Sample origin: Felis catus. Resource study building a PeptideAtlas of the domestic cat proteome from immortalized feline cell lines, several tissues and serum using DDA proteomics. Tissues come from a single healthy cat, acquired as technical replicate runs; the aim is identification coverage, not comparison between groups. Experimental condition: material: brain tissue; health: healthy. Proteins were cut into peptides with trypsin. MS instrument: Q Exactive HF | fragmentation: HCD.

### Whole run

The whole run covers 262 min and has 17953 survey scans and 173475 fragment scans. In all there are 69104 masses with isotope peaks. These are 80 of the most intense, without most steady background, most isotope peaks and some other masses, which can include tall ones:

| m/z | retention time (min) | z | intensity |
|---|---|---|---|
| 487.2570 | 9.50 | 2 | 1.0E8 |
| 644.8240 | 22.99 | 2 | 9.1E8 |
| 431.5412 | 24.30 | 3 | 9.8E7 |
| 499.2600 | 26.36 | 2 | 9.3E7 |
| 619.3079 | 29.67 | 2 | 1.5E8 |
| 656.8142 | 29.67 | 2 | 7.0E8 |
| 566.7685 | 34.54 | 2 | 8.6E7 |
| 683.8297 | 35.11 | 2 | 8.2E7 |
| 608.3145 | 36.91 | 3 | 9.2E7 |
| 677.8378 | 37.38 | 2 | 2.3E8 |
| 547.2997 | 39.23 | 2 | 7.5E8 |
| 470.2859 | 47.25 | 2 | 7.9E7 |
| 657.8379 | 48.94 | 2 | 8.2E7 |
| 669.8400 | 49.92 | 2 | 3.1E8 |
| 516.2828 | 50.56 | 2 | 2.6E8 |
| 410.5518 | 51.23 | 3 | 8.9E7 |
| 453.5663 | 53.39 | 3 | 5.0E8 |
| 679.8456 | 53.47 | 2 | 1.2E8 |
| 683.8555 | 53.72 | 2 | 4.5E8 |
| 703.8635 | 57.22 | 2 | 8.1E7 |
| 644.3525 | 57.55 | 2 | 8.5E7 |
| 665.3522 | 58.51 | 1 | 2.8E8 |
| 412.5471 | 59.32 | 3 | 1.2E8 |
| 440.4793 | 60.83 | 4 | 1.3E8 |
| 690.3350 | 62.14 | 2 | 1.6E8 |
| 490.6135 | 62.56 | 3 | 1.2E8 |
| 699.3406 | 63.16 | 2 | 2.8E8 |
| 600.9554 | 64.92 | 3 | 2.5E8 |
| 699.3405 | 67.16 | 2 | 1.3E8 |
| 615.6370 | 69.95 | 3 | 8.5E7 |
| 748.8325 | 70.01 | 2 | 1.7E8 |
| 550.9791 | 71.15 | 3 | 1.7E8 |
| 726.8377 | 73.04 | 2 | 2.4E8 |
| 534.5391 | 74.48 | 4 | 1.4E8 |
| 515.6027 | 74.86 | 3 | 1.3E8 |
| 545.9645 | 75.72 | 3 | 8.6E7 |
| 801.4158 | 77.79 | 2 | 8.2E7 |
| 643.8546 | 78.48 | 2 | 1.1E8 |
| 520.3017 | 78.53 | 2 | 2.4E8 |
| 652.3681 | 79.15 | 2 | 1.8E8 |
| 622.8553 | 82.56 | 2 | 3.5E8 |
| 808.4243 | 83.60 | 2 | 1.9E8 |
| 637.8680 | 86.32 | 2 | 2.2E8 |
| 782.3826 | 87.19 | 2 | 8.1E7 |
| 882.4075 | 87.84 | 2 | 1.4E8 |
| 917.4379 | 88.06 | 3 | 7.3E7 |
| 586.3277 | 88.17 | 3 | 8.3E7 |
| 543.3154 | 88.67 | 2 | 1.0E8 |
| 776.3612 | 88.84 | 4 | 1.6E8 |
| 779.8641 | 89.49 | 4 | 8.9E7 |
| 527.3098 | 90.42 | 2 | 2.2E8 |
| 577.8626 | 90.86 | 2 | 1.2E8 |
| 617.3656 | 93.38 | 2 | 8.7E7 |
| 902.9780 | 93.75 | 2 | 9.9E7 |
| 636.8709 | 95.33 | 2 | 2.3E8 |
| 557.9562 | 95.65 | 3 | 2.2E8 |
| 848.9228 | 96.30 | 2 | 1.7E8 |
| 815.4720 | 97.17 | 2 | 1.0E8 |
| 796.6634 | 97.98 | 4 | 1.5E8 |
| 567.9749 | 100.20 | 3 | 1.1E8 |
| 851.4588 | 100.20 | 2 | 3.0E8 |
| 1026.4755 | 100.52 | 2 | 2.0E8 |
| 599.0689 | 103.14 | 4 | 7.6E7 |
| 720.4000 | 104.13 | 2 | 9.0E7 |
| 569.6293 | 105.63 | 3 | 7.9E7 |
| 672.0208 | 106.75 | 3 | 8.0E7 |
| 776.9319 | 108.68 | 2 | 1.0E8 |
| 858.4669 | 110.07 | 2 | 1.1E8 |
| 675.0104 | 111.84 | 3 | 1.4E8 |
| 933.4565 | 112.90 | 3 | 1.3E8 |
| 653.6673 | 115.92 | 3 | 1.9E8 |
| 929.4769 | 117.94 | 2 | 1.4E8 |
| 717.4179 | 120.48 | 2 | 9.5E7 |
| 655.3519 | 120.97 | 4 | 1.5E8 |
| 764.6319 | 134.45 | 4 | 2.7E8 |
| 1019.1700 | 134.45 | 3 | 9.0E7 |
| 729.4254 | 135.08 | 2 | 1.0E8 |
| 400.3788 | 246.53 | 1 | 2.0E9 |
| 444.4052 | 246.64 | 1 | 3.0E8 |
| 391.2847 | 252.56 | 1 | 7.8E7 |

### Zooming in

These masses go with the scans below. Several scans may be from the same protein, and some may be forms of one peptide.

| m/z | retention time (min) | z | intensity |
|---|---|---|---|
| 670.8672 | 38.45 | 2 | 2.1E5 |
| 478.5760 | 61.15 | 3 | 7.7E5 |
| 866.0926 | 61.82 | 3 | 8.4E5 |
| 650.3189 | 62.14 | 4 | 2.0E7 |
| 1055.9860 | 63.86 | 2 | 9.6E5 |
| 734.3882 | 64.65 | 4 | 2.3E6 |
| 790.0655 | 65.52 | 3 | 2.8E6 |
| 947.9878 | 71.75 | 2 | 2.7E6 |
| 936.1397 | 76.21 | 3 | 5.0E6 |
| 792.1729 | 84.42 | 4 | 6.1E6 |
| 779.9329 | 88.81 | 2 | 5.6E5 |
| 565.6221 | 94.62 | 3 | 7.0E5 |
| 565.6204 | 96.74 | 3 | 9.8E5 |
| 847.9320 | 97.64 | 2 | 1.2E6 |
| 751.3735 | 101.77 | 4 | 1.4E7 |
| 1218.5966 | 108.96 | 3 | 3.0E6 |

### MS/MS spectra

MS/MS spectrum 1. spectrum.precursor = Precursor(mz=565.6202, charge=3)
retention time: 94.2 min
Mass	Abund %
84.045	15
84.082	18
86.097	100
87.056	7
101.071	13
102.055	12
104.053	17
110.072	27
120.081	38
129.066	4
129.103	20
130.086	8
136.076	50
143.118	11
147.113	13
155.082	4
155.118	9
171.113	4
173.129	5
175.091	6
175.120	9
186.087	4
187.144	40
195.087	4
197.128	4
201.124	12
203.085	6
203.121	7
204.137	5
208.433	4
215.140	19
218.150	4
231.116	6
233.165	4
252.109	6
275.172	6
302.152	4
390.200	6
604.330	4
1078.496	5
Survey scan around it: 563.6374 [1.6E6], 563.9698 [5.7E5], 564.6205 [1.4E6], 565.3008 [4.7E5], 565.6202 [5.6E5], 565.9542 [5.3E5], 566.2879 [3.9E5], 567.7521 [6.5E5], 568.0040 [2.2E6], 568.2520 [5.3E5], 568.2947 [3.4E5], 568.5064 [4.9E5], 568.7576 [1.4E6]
First choice: ISDFGQMAAGLTIDAGK
Confidence in the match: high, 90%
From: Microtubule-associated protein (MAP2, A0ABI7YUH5)
What each peak is:
147.113,y1
204.137,y2
275.172,y3
390.200,y4
604.330,y6
201.124,b2
129.103,y1-H2O
130.086,y1-NH3
173.129,a2
84.045,imm. Q-NH3
84.082,imm. K-NH3
86.097,imm. L/I
101.071,imm. Q
104.053,imm. M
120.081,imm. F

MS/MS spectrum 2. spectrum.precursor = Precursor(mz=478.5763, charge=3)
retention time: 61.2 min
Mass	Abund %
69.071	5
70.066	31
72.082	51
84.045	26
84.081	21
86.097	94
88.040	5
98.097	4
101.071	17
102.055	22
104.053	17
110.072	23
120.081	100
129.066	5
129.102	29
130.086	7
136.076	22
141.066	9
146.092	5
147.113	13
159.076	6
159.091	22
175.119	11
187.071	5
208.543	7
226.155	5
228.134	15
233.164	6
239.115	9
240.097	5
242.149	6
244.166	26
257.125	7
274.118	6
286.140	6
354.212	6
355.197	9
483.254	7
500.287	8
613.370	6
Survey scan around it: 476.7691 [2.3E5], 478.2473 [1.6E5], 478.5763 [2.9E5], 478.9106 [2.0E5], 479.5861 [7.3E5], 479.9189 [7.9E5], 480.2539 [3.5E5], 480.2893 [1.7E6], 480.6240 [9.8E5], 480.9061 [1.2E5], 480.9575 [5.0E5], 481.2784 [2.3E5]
First choice: ADVQMEFIQQPK
Confidence in the match: very high, 99%
From: Microtubule-associated protein (MAP2, A0ABI7YUH5)
What each peak is:
147.113,y1
244.166,y2
500.287,y4
613.370,y5
187.071,b2
286.140,b3
129.102,y1-H2O
130.086,y1-NH3
226.155,y2-H2O
354.212,y3-H2O
355.197,y3-NH3
483.254,y4-NH3
159.076,a2
228.134,internal VQ
242.149,internal IQ
257.125,internal QQ
70.066,imm. P
72.082,imm. V
84.045,imm. E-H2O
84.081,imm. K-NH3
86.097,imm. L/I
88.040,imm. D
101.071,imm. Q
102.055,imm. E
104.053,imm. M
120.081,imm. F

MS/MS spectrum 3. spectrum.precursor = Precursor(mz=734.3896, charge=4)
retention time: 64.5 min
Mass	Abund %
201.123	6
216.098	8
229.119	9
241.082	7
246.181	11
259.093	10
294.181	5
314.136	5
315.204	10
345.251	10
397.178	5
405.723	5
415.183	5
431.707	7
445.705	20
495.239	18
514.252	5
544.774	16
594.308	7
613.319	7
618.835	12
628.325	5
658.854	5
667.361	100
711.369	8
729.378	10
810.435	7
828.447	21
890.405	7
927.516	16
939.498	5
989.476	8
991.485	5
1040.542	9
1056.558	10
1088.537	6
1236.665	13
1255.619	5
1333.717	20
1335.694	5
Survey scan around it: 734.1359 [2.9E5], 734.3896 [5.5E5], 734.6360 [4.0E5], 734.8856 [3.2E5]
First choice: KSVPSETVVEESSAGLPPVTDENHVVVK with an M+1 precursor
Confidence in the match: high, 90%
From: Microtubule-associated protein (MAP2, A0ABI7YUH5)
What each peak is:
246.181,y2
345.251,y3
939.498,y8
1040.542,y9
1236.665,y11
618.835,y11^2
1333.717,y12
667.361,y12^2
315.204,b3
628.325,b6
729.378,b7
828.447,b8
927.516,b9
1056.558,b10
658.854,y12-NH3^2
711.369,b7-H2O
810.435,b8-H2O
405.723,b8-H2O^2
1255.619,b12-NH3
201.123,internal TV
216.098,internal SAG
229.119,internal VE
241.082,internal EE-H2O
259.093,internal EE
294.181,internal PPV
314.136,internal PSE
415.183,internal PSET
514.252,internal PSETV
613.319,internal PSETVV

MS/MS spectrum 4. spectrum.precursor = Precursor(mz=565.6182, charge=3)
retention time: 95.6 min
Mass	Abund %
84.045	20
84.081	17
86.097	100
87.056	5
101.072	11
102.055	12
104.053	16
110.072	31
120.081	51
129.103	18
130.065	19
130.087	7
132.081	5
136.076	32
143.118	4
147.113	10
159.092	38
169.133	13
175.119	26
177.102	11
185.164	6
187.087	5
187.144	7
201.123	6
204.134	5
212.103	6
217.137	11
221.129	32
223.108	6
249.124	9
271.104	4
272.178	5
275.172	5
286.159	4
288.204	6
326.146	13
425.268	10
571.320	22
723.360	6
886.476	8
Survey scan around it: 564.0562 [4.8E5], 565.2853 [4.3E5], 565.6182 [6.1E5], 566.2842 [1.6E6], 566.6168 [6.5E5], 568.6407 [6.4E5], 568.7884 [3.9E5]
Same precursor as scan 1. Shared peaks include scan 1's b2, y1, y2 and y3.
First choice: ISDFGQMAAGLTIDAGK
Confidence in the match: high, 90%
From: Microtubule-associated protein (MAP2, A0ABI7YUH5)
What each peak is:
147.113,y1
204.134,y2
275.172,y3
201.123,b2
129.103,y1-H2O
130.087,y1-NH3
187.087,y4-NH3^2
84.045,imm. Q-NH3
84.081,imm. K-NH3
86.097,imm. L/I
101.072,imm. Q
104.053,imm. M
120.081,imm. F

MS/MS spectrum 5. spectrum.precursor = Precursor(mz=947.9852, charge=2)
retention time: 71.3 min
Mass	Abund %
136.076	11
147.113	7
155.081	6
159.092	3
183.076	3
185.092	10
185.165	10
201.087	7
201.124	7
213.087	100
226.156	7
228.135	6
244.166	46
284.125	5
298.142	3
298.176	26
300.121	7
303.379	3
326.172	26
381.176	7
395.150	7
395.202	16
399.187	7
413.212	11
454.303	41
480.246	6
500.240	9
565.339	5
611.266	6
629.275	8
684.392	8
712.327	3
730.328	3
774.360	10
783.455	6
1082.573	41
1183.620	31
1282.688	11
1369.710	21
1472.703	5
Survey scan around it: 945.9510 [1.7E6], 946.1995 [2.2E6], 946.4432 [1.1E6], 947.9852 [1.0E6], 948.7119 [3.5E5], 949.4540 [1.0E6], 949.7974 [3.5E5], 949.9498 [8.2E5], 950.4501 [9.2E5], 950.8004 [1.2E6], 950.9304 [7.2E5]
First choice: EAPDISVTPSDVTEPLPK
Confidence in the match: very high, 99%
From: Microtubule-associated protein (MAP2, A0ABI7YUH5)
What each peak is:
147.113,y1
244.166,y2
454.303,y4
684.392,y6
783.455,y7
1082.573,y10
1183.620,y11
1282.688,y12
1369.710,y13
201.087,b2
298.142,b3
226.156,y2-H2O
565.339,y5-H2O
183.076,b2-H2O
185.092,internal PS
201.124,internal IS
213.087,internal PD
284.125,internal APD
298.176,internal VTP
300.121,internal PSD
326.172,internal PDI
399.187,internal PSDV
629.275,internal PSDVTE

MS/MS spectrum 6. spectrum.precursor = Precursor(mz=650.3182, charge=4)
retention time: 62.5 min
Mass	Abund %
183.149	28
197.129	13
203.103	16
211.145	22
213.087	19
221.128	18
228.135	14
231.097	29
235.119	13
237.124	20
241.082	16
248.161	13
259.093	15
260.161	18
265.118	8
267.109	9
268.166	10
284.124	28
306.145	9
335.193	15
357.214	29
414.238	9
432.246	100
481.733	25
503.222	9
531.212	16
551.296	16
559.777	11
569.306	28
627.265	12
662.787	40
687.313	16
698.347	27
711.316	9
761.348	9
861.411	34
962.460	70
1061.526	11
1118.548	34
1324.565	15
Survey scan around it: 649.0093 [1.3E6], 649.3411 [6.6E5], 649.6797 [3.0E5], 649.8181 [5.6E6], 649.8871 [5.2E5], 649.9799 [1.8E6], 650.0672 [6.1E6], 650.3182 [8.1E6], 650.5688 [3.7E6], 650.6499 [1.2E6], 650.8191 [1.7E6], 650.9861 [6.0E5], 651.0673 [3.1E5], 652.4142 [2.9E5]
First choice: ATEEASDKVETFGLGVTYEHPSTK with an M+2 precursor
Confidence in the match: high, 90%
From: Microtubule-associated protein (MAP2, A0ABI7YUH5)
What each peak is:
248.161,y2
335.193,y3
432.246,y4
569.306,y5
698.347,y6
861.411,y7
962.460,y8
481.733,y8^2
1061.526,y9
1118.548,y10
559.777,y10^2
414.238,y4-H2O
551.296,y5-H2O
284.124,b3-H2O
203.103,internal TE-CO
213.087,internal TE-H2O
228.135,internal GLG
231.097,internal TE
235.119,internal HP
237.124,internal TY-CO
241.082,internal EE-H2O
259.093,internal EE
265.118,internal TY
267.109,internal EH
306.145,internal TFG
357.214,internal KVE

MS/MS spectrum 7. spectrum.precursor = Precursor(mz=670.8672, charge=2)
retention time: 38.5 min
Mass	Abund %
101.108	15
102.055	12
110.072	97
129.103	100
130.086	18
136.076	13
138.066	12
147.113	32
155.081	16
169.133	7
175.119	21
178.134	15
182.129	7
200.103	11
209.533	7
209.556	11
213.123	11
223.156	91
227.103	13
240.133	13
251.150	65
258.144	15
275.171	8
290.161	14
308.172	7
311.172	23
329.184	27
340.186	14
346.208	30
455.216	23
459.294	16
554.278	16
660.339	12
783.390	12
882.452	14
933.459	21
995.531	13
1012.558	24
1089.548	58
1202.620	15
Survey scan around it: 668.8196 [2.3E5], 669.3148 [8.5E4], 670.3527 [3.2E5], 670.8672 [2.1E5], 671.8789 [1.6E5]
First choice: KAEPELDVIAQK
Confidence in the match: very high, 99%
From: Microtubule-associated protein (MAP2, A0ABI7YUH5)
What each peak is:
147.113,y1
275.171,y2
346.208,y3
459.294,y4
1012.558,y9
329.184,b3
783.390,b7
882.452,b8
995.531,b9
129.103,y1-H2O
130.086,y1-NH3
258.144,y2-NH3
182.129,b2-H2O
311.172,b3-H2O
101.108,a1
340.186,internal PEL
455.216,internal PELD
554.278,internal PELDV
102.055,imm. E
Apparently also in the isolation window: HLGVC[Carbamidomethyl]ISVANNR, 2+, precursor 670.35. Ions: y1 175.119, b2 251.150, b3 308.172, y6 660.339, y8 933.459, y10 1089.548

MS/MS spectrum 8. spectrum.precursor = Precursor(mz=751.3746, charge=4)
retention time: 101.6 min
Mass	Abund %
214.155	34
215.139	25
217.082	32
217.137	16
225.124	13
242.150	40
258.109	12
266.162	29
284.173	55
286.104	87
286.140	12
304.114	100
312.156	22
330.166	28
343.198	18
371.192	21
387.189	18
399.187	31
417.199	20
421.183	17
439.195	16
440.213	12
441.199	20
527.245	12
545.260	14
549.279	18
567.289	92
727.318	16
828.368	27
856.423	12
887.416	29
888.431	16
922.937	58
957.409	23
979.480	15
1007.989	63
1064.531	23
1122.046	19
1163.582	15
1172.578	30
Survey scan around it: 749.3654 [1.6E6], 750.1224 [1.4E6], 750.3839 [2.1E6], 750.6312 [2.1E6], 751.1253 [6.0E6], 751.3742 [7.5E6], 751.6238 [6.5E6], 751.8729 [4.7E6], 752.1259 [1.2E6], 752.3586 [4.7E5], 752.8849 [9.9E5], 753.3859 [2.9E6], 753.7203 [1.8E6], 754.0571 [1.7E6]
First choice: SDTLQITDLGIAGVREEFVETC[Carbamidomethyl]PGEHK with an M+1 precursor
Confidence in the match: very high, 99%
From: Microtubule-associated protein (MAP2, A0ABI7YUH5)
What each peak is:
284.173,y2
567.289,y5
727.318,y6
828.368,y7
957.409,y8
887.416,y15^2
922.937,y16^2
979.480,y17^2
1007.989,y18^2
1064.531,y19^2
1122.046,y20^2
1172.578,y21^2
304.114,b3
417.199,b4
545.260,b5
266.162,y2-H2O
549.279,y5-H2O
286.104,b3-H2O
399.187,b4-H2O
527.245,b5-H2O
214.155,internal LQ-CO
215.139,internal TL
217.082,internal DT
242.150,internal LQ
286.140,internal DLG
312.156,internal DTL-H2O
330.166,internal DTL
343.198,internal TLQ
387.189,internal TDLG
421.183,internal PGEH

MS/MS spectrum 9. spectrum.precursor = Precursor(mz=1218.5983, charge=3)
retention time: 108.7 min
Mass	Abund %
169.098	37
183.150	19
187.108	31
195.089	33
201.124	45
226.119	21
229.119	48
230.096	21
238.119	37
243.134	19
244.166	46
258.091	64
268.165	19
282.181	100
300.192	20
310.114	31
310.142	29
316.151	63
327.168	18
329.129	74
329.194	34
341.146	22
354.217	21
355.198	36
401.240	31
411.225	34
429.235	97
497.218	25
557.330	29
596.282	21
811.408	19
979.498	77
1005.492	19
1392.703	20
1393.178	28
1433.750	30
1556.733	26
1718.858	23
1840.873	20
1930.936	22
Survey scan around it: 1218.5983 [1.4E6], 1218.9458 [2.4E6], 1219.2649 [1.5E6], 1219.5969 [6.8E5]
First choice: LSVEIPC[Carbamidomethyl]APAVSEADLAPDERADVQMEFIQQPK
Confidence in the match: high, 90%
From: Microtubule-associated protein (MAP2, A0ABI7YUH5)
What each peak is:
244.166,y2
1718.858,y14
1930.936,y16
1556.733,y28^2
201.124,b2
300.192,b3
429.235,b4
354.217,y3-H2O
355.198,y3-NH3
282.181,b3-H2O
411.225,b4-H2O
401.240,a4
268.165,internal PAV
316.151,internal SVE
329.129,internal PC[Carbamidomethyl]A
497.218,internal PC[Carbamidomethyl]APA

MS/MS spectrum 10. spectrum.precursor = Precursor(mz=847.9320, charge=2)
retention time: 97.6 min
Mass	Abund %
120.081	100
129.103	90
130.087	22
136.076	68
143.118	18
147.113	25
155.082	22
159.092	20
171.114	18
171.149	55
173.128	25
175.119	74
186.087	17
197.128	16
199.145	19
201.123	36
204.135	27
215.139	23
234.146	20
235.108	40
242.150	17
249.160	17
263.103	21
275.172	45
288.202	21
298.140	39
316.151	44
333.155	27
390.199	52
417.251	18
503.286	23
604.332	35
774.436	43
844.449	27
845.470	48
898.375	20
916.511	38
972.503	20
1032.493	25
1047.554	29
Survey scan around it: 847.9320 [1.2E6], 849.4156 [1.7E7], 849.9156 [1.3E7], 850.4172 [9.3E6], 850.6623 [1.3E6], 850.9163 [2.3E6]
The same neutral mass as scan 1, at another charge, but 3 min later. Shared peaks include that scan's b2, y1, y2, y3, y4 and y6.
First choice: ISDFGQMAAGLTIDAGK
Confidence in the match: very high, 99%
From: Microtubule-associated protein (MAP2, A0ABI7YUH5)
What each peak is:
147.113,y1
204.135,y2
275.172,y3
390.199,y4
503.286,y5
604.332,y6
774.436,y8
845.470,y9
916.511,y10
1047.554,y11
201.123,b2
316.151,b3
129.103,y1-H2O
130.087,y1-NH3
298.140,b3-H2O
173.128,a2
143.118,internal GL-CO
171.114,internal GL
186.087,internal GQ
197.128,internal LT-H2O
215.139,internal LT
235.108,internal DF-CO
242.150,internal AGL
263.103,internal DF
333.155,internal FGQ
120.081,imm. F

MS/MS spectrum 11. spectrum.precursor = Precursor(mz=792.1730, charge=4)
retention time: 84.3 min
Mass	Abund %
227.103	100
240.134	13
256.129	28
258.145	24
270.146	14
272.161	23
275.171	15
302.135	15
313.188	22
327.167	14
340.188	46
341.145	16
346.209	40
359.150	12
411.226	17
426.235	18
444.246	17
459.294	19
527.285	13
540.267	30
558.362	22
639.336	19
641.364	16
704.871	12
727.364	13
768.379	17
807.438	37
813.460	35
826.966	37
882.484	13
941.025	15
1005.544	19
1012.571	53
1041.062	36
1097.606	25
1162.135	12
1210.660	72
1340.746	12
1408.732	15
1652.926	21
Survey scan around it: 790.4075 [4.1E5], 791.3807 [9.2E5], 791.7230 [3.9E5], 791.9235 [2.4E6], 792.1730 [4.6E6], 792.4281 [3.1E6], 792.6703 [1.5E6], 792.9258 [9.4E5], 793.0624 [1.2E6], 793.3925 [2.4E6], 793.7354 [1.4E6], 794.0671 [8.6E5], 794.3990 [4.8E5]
First choice: AETGLSSVPEIAEVEPSKKAEPELDVIAQK with an M+1 precursor
Confidence in the match: very high, 99%
From: Microtubule-associated protein (MAP2, A0ABI7YUH5)
What each peak is:
275.171,y2
346.209,y3
459.294,y4
558.362,y5
1012.571,y9
1340.746,y12
1652.926,y15
826.966,y15^2
941.025,y17^2
1005.544,y18^2
1041.062,y19^2
1097.606,y20^2
1162.135,y21^2
1210.660,y22^2
807.438,y22^3
302.135,b3
258.145,y2-NH3
882.484,y16-H2O^2
341.145,b4-H2O
727.364,b8-H2O
227.103,internal PE
272.161,internal TGL
313.188,internal PSK
340.188,internal PEI
411.226,internal PEIA
426.235,internal KAEP
540.267,internal PEIAE
639.336,internal PEIAEV
641.364,internal PSKKAE

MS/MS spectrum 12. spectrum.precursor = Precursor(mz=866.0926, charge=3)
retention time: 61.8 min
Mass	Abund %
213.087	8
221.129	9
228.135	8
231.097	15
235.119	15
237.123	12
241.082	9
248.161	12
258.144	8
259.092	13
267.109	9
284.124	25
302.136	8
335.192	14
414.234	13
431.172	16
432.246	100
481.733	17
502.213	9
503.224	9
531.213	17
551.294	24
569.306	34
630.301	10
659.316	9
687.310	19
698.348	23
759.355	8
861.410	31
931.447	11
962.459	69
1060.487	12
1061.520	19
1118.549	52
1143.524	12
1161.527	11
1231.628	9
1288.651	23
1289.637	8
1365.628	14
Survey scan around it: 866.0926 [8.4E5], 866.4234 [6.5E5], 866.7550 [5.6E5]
First choice: ATEEASDKVETFGLGVTYEHPSTK
Confidence in the match: very high, 99%
From: Microtubule-associated protein (MAP2, A0ABI7YUH5)
What each peak is:
248.161,y2
335.192,y3
432.246,y4
569.306,y5
698.348,y6
861.410,y7
962.459,y8
481.733,y8^2
1061.520,y9
1118.549,y10
1231.628,y11
1288.651,y12
302.136,b3
431.172,b4
502.213,b5
931.447,b9
1060.487,b10
1161.527,b11
1365.628,b13
414.234,y4-H2O
551.294,y5-H2O
284.124,b3-H2O
1143.524,b11-H2O
759.355,b15-H2O^2
213.087,internal TE-H2O
228.135,internal GLG
231.097,internal TE
235.119,internal HP
241.082,internal EE-H2O
258.144,internal GVT
259.092,internal EE
267.109,internal EH

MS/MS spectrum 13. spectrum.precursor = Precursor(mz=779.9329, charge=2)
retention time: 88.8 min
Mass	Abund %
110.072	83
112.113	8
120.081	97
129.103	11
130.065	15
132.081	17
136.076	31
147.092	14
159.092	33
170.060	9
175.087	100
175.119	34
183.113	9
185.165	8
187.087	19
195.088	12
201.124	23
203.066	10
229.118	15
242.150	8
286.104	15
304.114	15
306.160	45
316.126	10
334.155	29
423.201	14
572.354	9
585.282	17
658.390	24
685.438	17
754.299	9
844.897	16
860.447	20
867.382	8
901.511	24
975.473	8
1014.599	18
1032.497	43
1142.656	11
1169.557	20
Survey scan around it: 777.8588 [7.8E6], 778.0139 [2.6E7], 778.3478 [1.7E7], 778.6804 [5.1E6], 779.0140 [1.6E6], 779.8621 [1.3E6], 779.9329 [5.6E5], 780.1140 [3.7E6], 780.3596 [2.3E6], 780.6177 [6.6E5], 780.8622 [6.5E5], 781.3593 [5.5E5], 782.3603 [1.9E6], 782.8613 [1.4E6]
First choice: SDTLQITDLGIAGVR
Confidence in the match: very high, 99%
From: Microtubule-associated protein (MAP2, A0ABI7YUH5)
What each peak is:
175.119,y1
572.354,y6
685.438,y7
901.511,y9
1014.599,y10
1142.656,y11
203.066,b2
304.114,b3
286.104,b3-H2O

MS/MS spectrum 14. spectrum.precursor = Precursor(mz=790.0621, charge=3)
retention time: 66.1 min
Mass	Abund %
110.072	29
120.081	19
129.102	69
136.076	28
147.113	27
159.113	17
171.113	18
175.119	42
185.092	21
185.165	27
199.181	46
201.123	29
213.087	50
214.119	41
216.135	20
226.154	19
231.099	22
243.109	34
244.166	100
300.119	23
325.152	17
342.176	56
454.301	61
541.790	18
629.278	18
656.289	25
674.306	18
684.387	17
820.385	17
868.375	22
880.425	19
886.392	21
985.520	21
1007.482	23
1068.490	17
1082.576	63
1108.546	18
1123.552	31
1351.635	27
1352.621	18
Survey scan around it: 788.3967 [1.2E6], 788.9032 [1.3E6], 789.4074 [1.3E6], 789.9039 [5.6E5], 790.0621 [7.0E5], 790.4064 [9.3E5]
Against scan 5, this peptide measures about 473.21 Da heavier. The peaks in common include that scan's y1, y2, y4, y6 and y10. Moved by the same mass: scan 5's b2 to 674.306 (b6 here).
First choice: EESKEAPDISVTPSDVTEPLPK
Confidence in the match: high, 90%
From: Microtubule-associated protein (MAP2, A0ABI7YUH5)
What each peak is:
147.113,y1
244.166,y2
454.301,y4
684.387,y6
985.520,y9
1082.576,y10
541.790,y10^2
674.306,b6
886.392,b8
129.102,y1-H2O
226.154,y2-H2O
656.289,b6-H2O
868.375,b8-H2O
1068.490,b10-H2O
231.099,a2
300.119,internal PSD
629.278,internal PSDVTE

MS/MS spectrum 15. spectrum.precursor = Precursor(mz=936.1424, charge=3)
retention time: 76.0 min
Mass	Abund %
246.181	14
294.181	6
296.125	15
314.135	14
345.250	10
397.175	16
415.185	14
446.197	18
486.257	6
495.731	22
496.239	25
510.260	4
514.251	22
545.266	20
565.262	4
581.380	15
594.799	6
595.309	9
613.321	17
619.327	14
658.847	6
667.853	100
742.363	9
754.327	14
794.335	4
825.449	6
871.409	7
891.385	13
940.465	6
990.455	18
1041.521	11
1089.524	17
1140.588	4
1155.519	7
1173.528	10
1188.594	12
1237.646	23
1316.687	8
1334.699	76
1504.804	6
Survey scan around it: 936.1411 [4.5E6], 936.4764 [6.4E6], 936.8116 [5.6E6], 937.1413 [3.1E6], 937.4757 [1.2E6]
First choice: SVPSETVVEESSAGLPPVTDEN[Deamidated]HVVVK
Confidence in the match: high, 90%
From: Microtubule-associated protein (MAP2, A0ABI7YUH5)
What each peak is:
246.181,y2
345.250,y3
581.380,y5
825.449,y7
1041.521,y9
1140.588,y10
1237.646,y11
619.327,y11^2
1334.699,y12
667.853,y12^2
1504.804,y14
1316.687,y12-H2O
658.847,y12-H2O^2
1173.528,b23-NH3^2
294.181,internal PPV
296.125,internal PSE-H2O
314.135,internal PSE
415.185,internal PSET
510.260,internal PPVTD
514.251,internal PSETV
613.321,internal PSETVV

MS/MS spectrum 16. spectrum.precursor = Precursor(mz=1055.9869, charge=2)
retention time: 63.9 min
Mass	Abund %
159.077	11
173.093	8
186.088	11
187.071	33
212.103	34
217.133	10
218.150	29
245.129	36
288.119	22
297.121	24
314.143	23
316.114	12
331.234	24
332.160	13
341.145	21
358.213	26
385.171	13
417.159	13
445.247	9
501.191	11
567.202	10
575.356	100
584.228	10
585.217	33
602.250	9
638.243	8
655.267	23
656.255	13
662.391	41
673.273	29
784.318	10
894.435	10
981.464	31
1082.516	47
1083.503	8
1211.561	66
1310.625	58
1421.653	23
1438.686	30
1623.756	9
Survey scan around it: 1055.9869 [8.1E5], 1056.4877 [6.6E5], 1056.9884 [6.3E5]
First choice: ATGEENAQVETSCESPFLAK
Confidence in the match: very high, 99%
From: Microtubule-associated protein (MAP2, A0ABI7YUH5)
What each peak is:
218.150,y2
331.234,y3
575.356,y5
662.391,y6
894.435,y8
981.464,y9
1082.516,y10
1211.561,y11
1310.625,y12
1438.686,y13
1623.756,y15
173.093,b2
602.250,b6
673.273,b7
1421.653,y13-NH3
212.103,b3-H2O
341.145,b4-H2O
584.228,b6-H2O
585.217,b6-NH3
655.267,b7-H2O
656.255,b7-NH3
784.318,b8-NH3
159.077,internal TG
186.088,internal NA
187.071,internal GE
217.133,internal PF-CO
245.129,internal PF
288.119,internal TGE
314.143,internal NAQ
316.114,internal GEE
332.160,internal SPF
358.213,internal PFL
417.159,internal TGEE
445.247,internal SPFL

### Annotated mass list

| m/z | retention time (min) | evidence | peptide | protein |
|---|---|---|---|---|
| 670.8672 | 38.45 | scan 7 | KAEPELDVIAQK | MAP2 |
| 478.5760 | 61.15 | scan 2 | ADVQMEFIQQPK | MAP2 |
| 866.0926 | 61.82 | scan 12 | ATEEASDKVETFGLGVTYEHPSTK | MAP2 |
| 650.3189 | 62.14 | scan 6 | ATEEASDKVETFGLGVTYEHPSTK with an M+2 precursor | MAP2 |
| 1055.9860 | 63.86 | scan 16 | ATGEENAQVETSCESPFLAK | MAP2 |
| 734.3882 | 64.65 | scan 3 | KSVPSETVVEESSAGLPPVTDENHVVVK with an M+1 precursor | MAP2 |
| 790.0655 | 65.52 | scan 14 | EESKEAPDISVTPSDVTEPLPK | MAP2 |
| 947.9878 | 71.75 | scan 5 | EAPDISVTPSDVTEPLPK | MAP2 |
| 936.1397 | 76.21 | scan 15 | SVPSETVVEESSAGLPPVTDEN[Deamidated]HVVVK | MAP2 |
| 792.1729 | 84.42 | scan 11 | AETGLSSVPEIAEVEPSKKAEPELDVIAQK with an M+1 precursor | MAP2 |
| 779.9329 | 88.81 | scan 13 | SDTLQITDLGIAGVR | MAP2 |
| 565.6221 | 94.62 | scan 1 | ISDFGQMAAGLTIDAGK | MAP2 |
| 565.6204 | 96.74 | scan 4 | ISDFGQMAAGLTIDAGK | MAP2 |
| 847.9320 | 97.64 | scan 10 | ISDFGQMAAGLTIDAGK | MAP2 |
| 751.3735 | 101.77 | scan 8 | SDTLQITDLGIAGVREEFVETC[Carbamidomethyl]PGEHK with an M+1 precursor | MAP2 |
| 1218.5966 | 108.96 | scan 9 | LSVEIPC[Carbamidomethyl]APAVSEADLAPDERADVQMEFIQQPK | MAP2 |

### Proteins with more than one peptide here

- Scans 1, 2, 3, 4, 5, 6, 7, 8, 9, 10, 11, 12, 13, 14, 15 and 16: 13 peptides of Microtubule-associated protein (MAP2, A0ABI7YUH5). These scans cover residues 941-960, 999-1026, 1146-1169, 1185-1214, 1224-1240, 1343-1397 and 1426-1452 of its 2001 residues.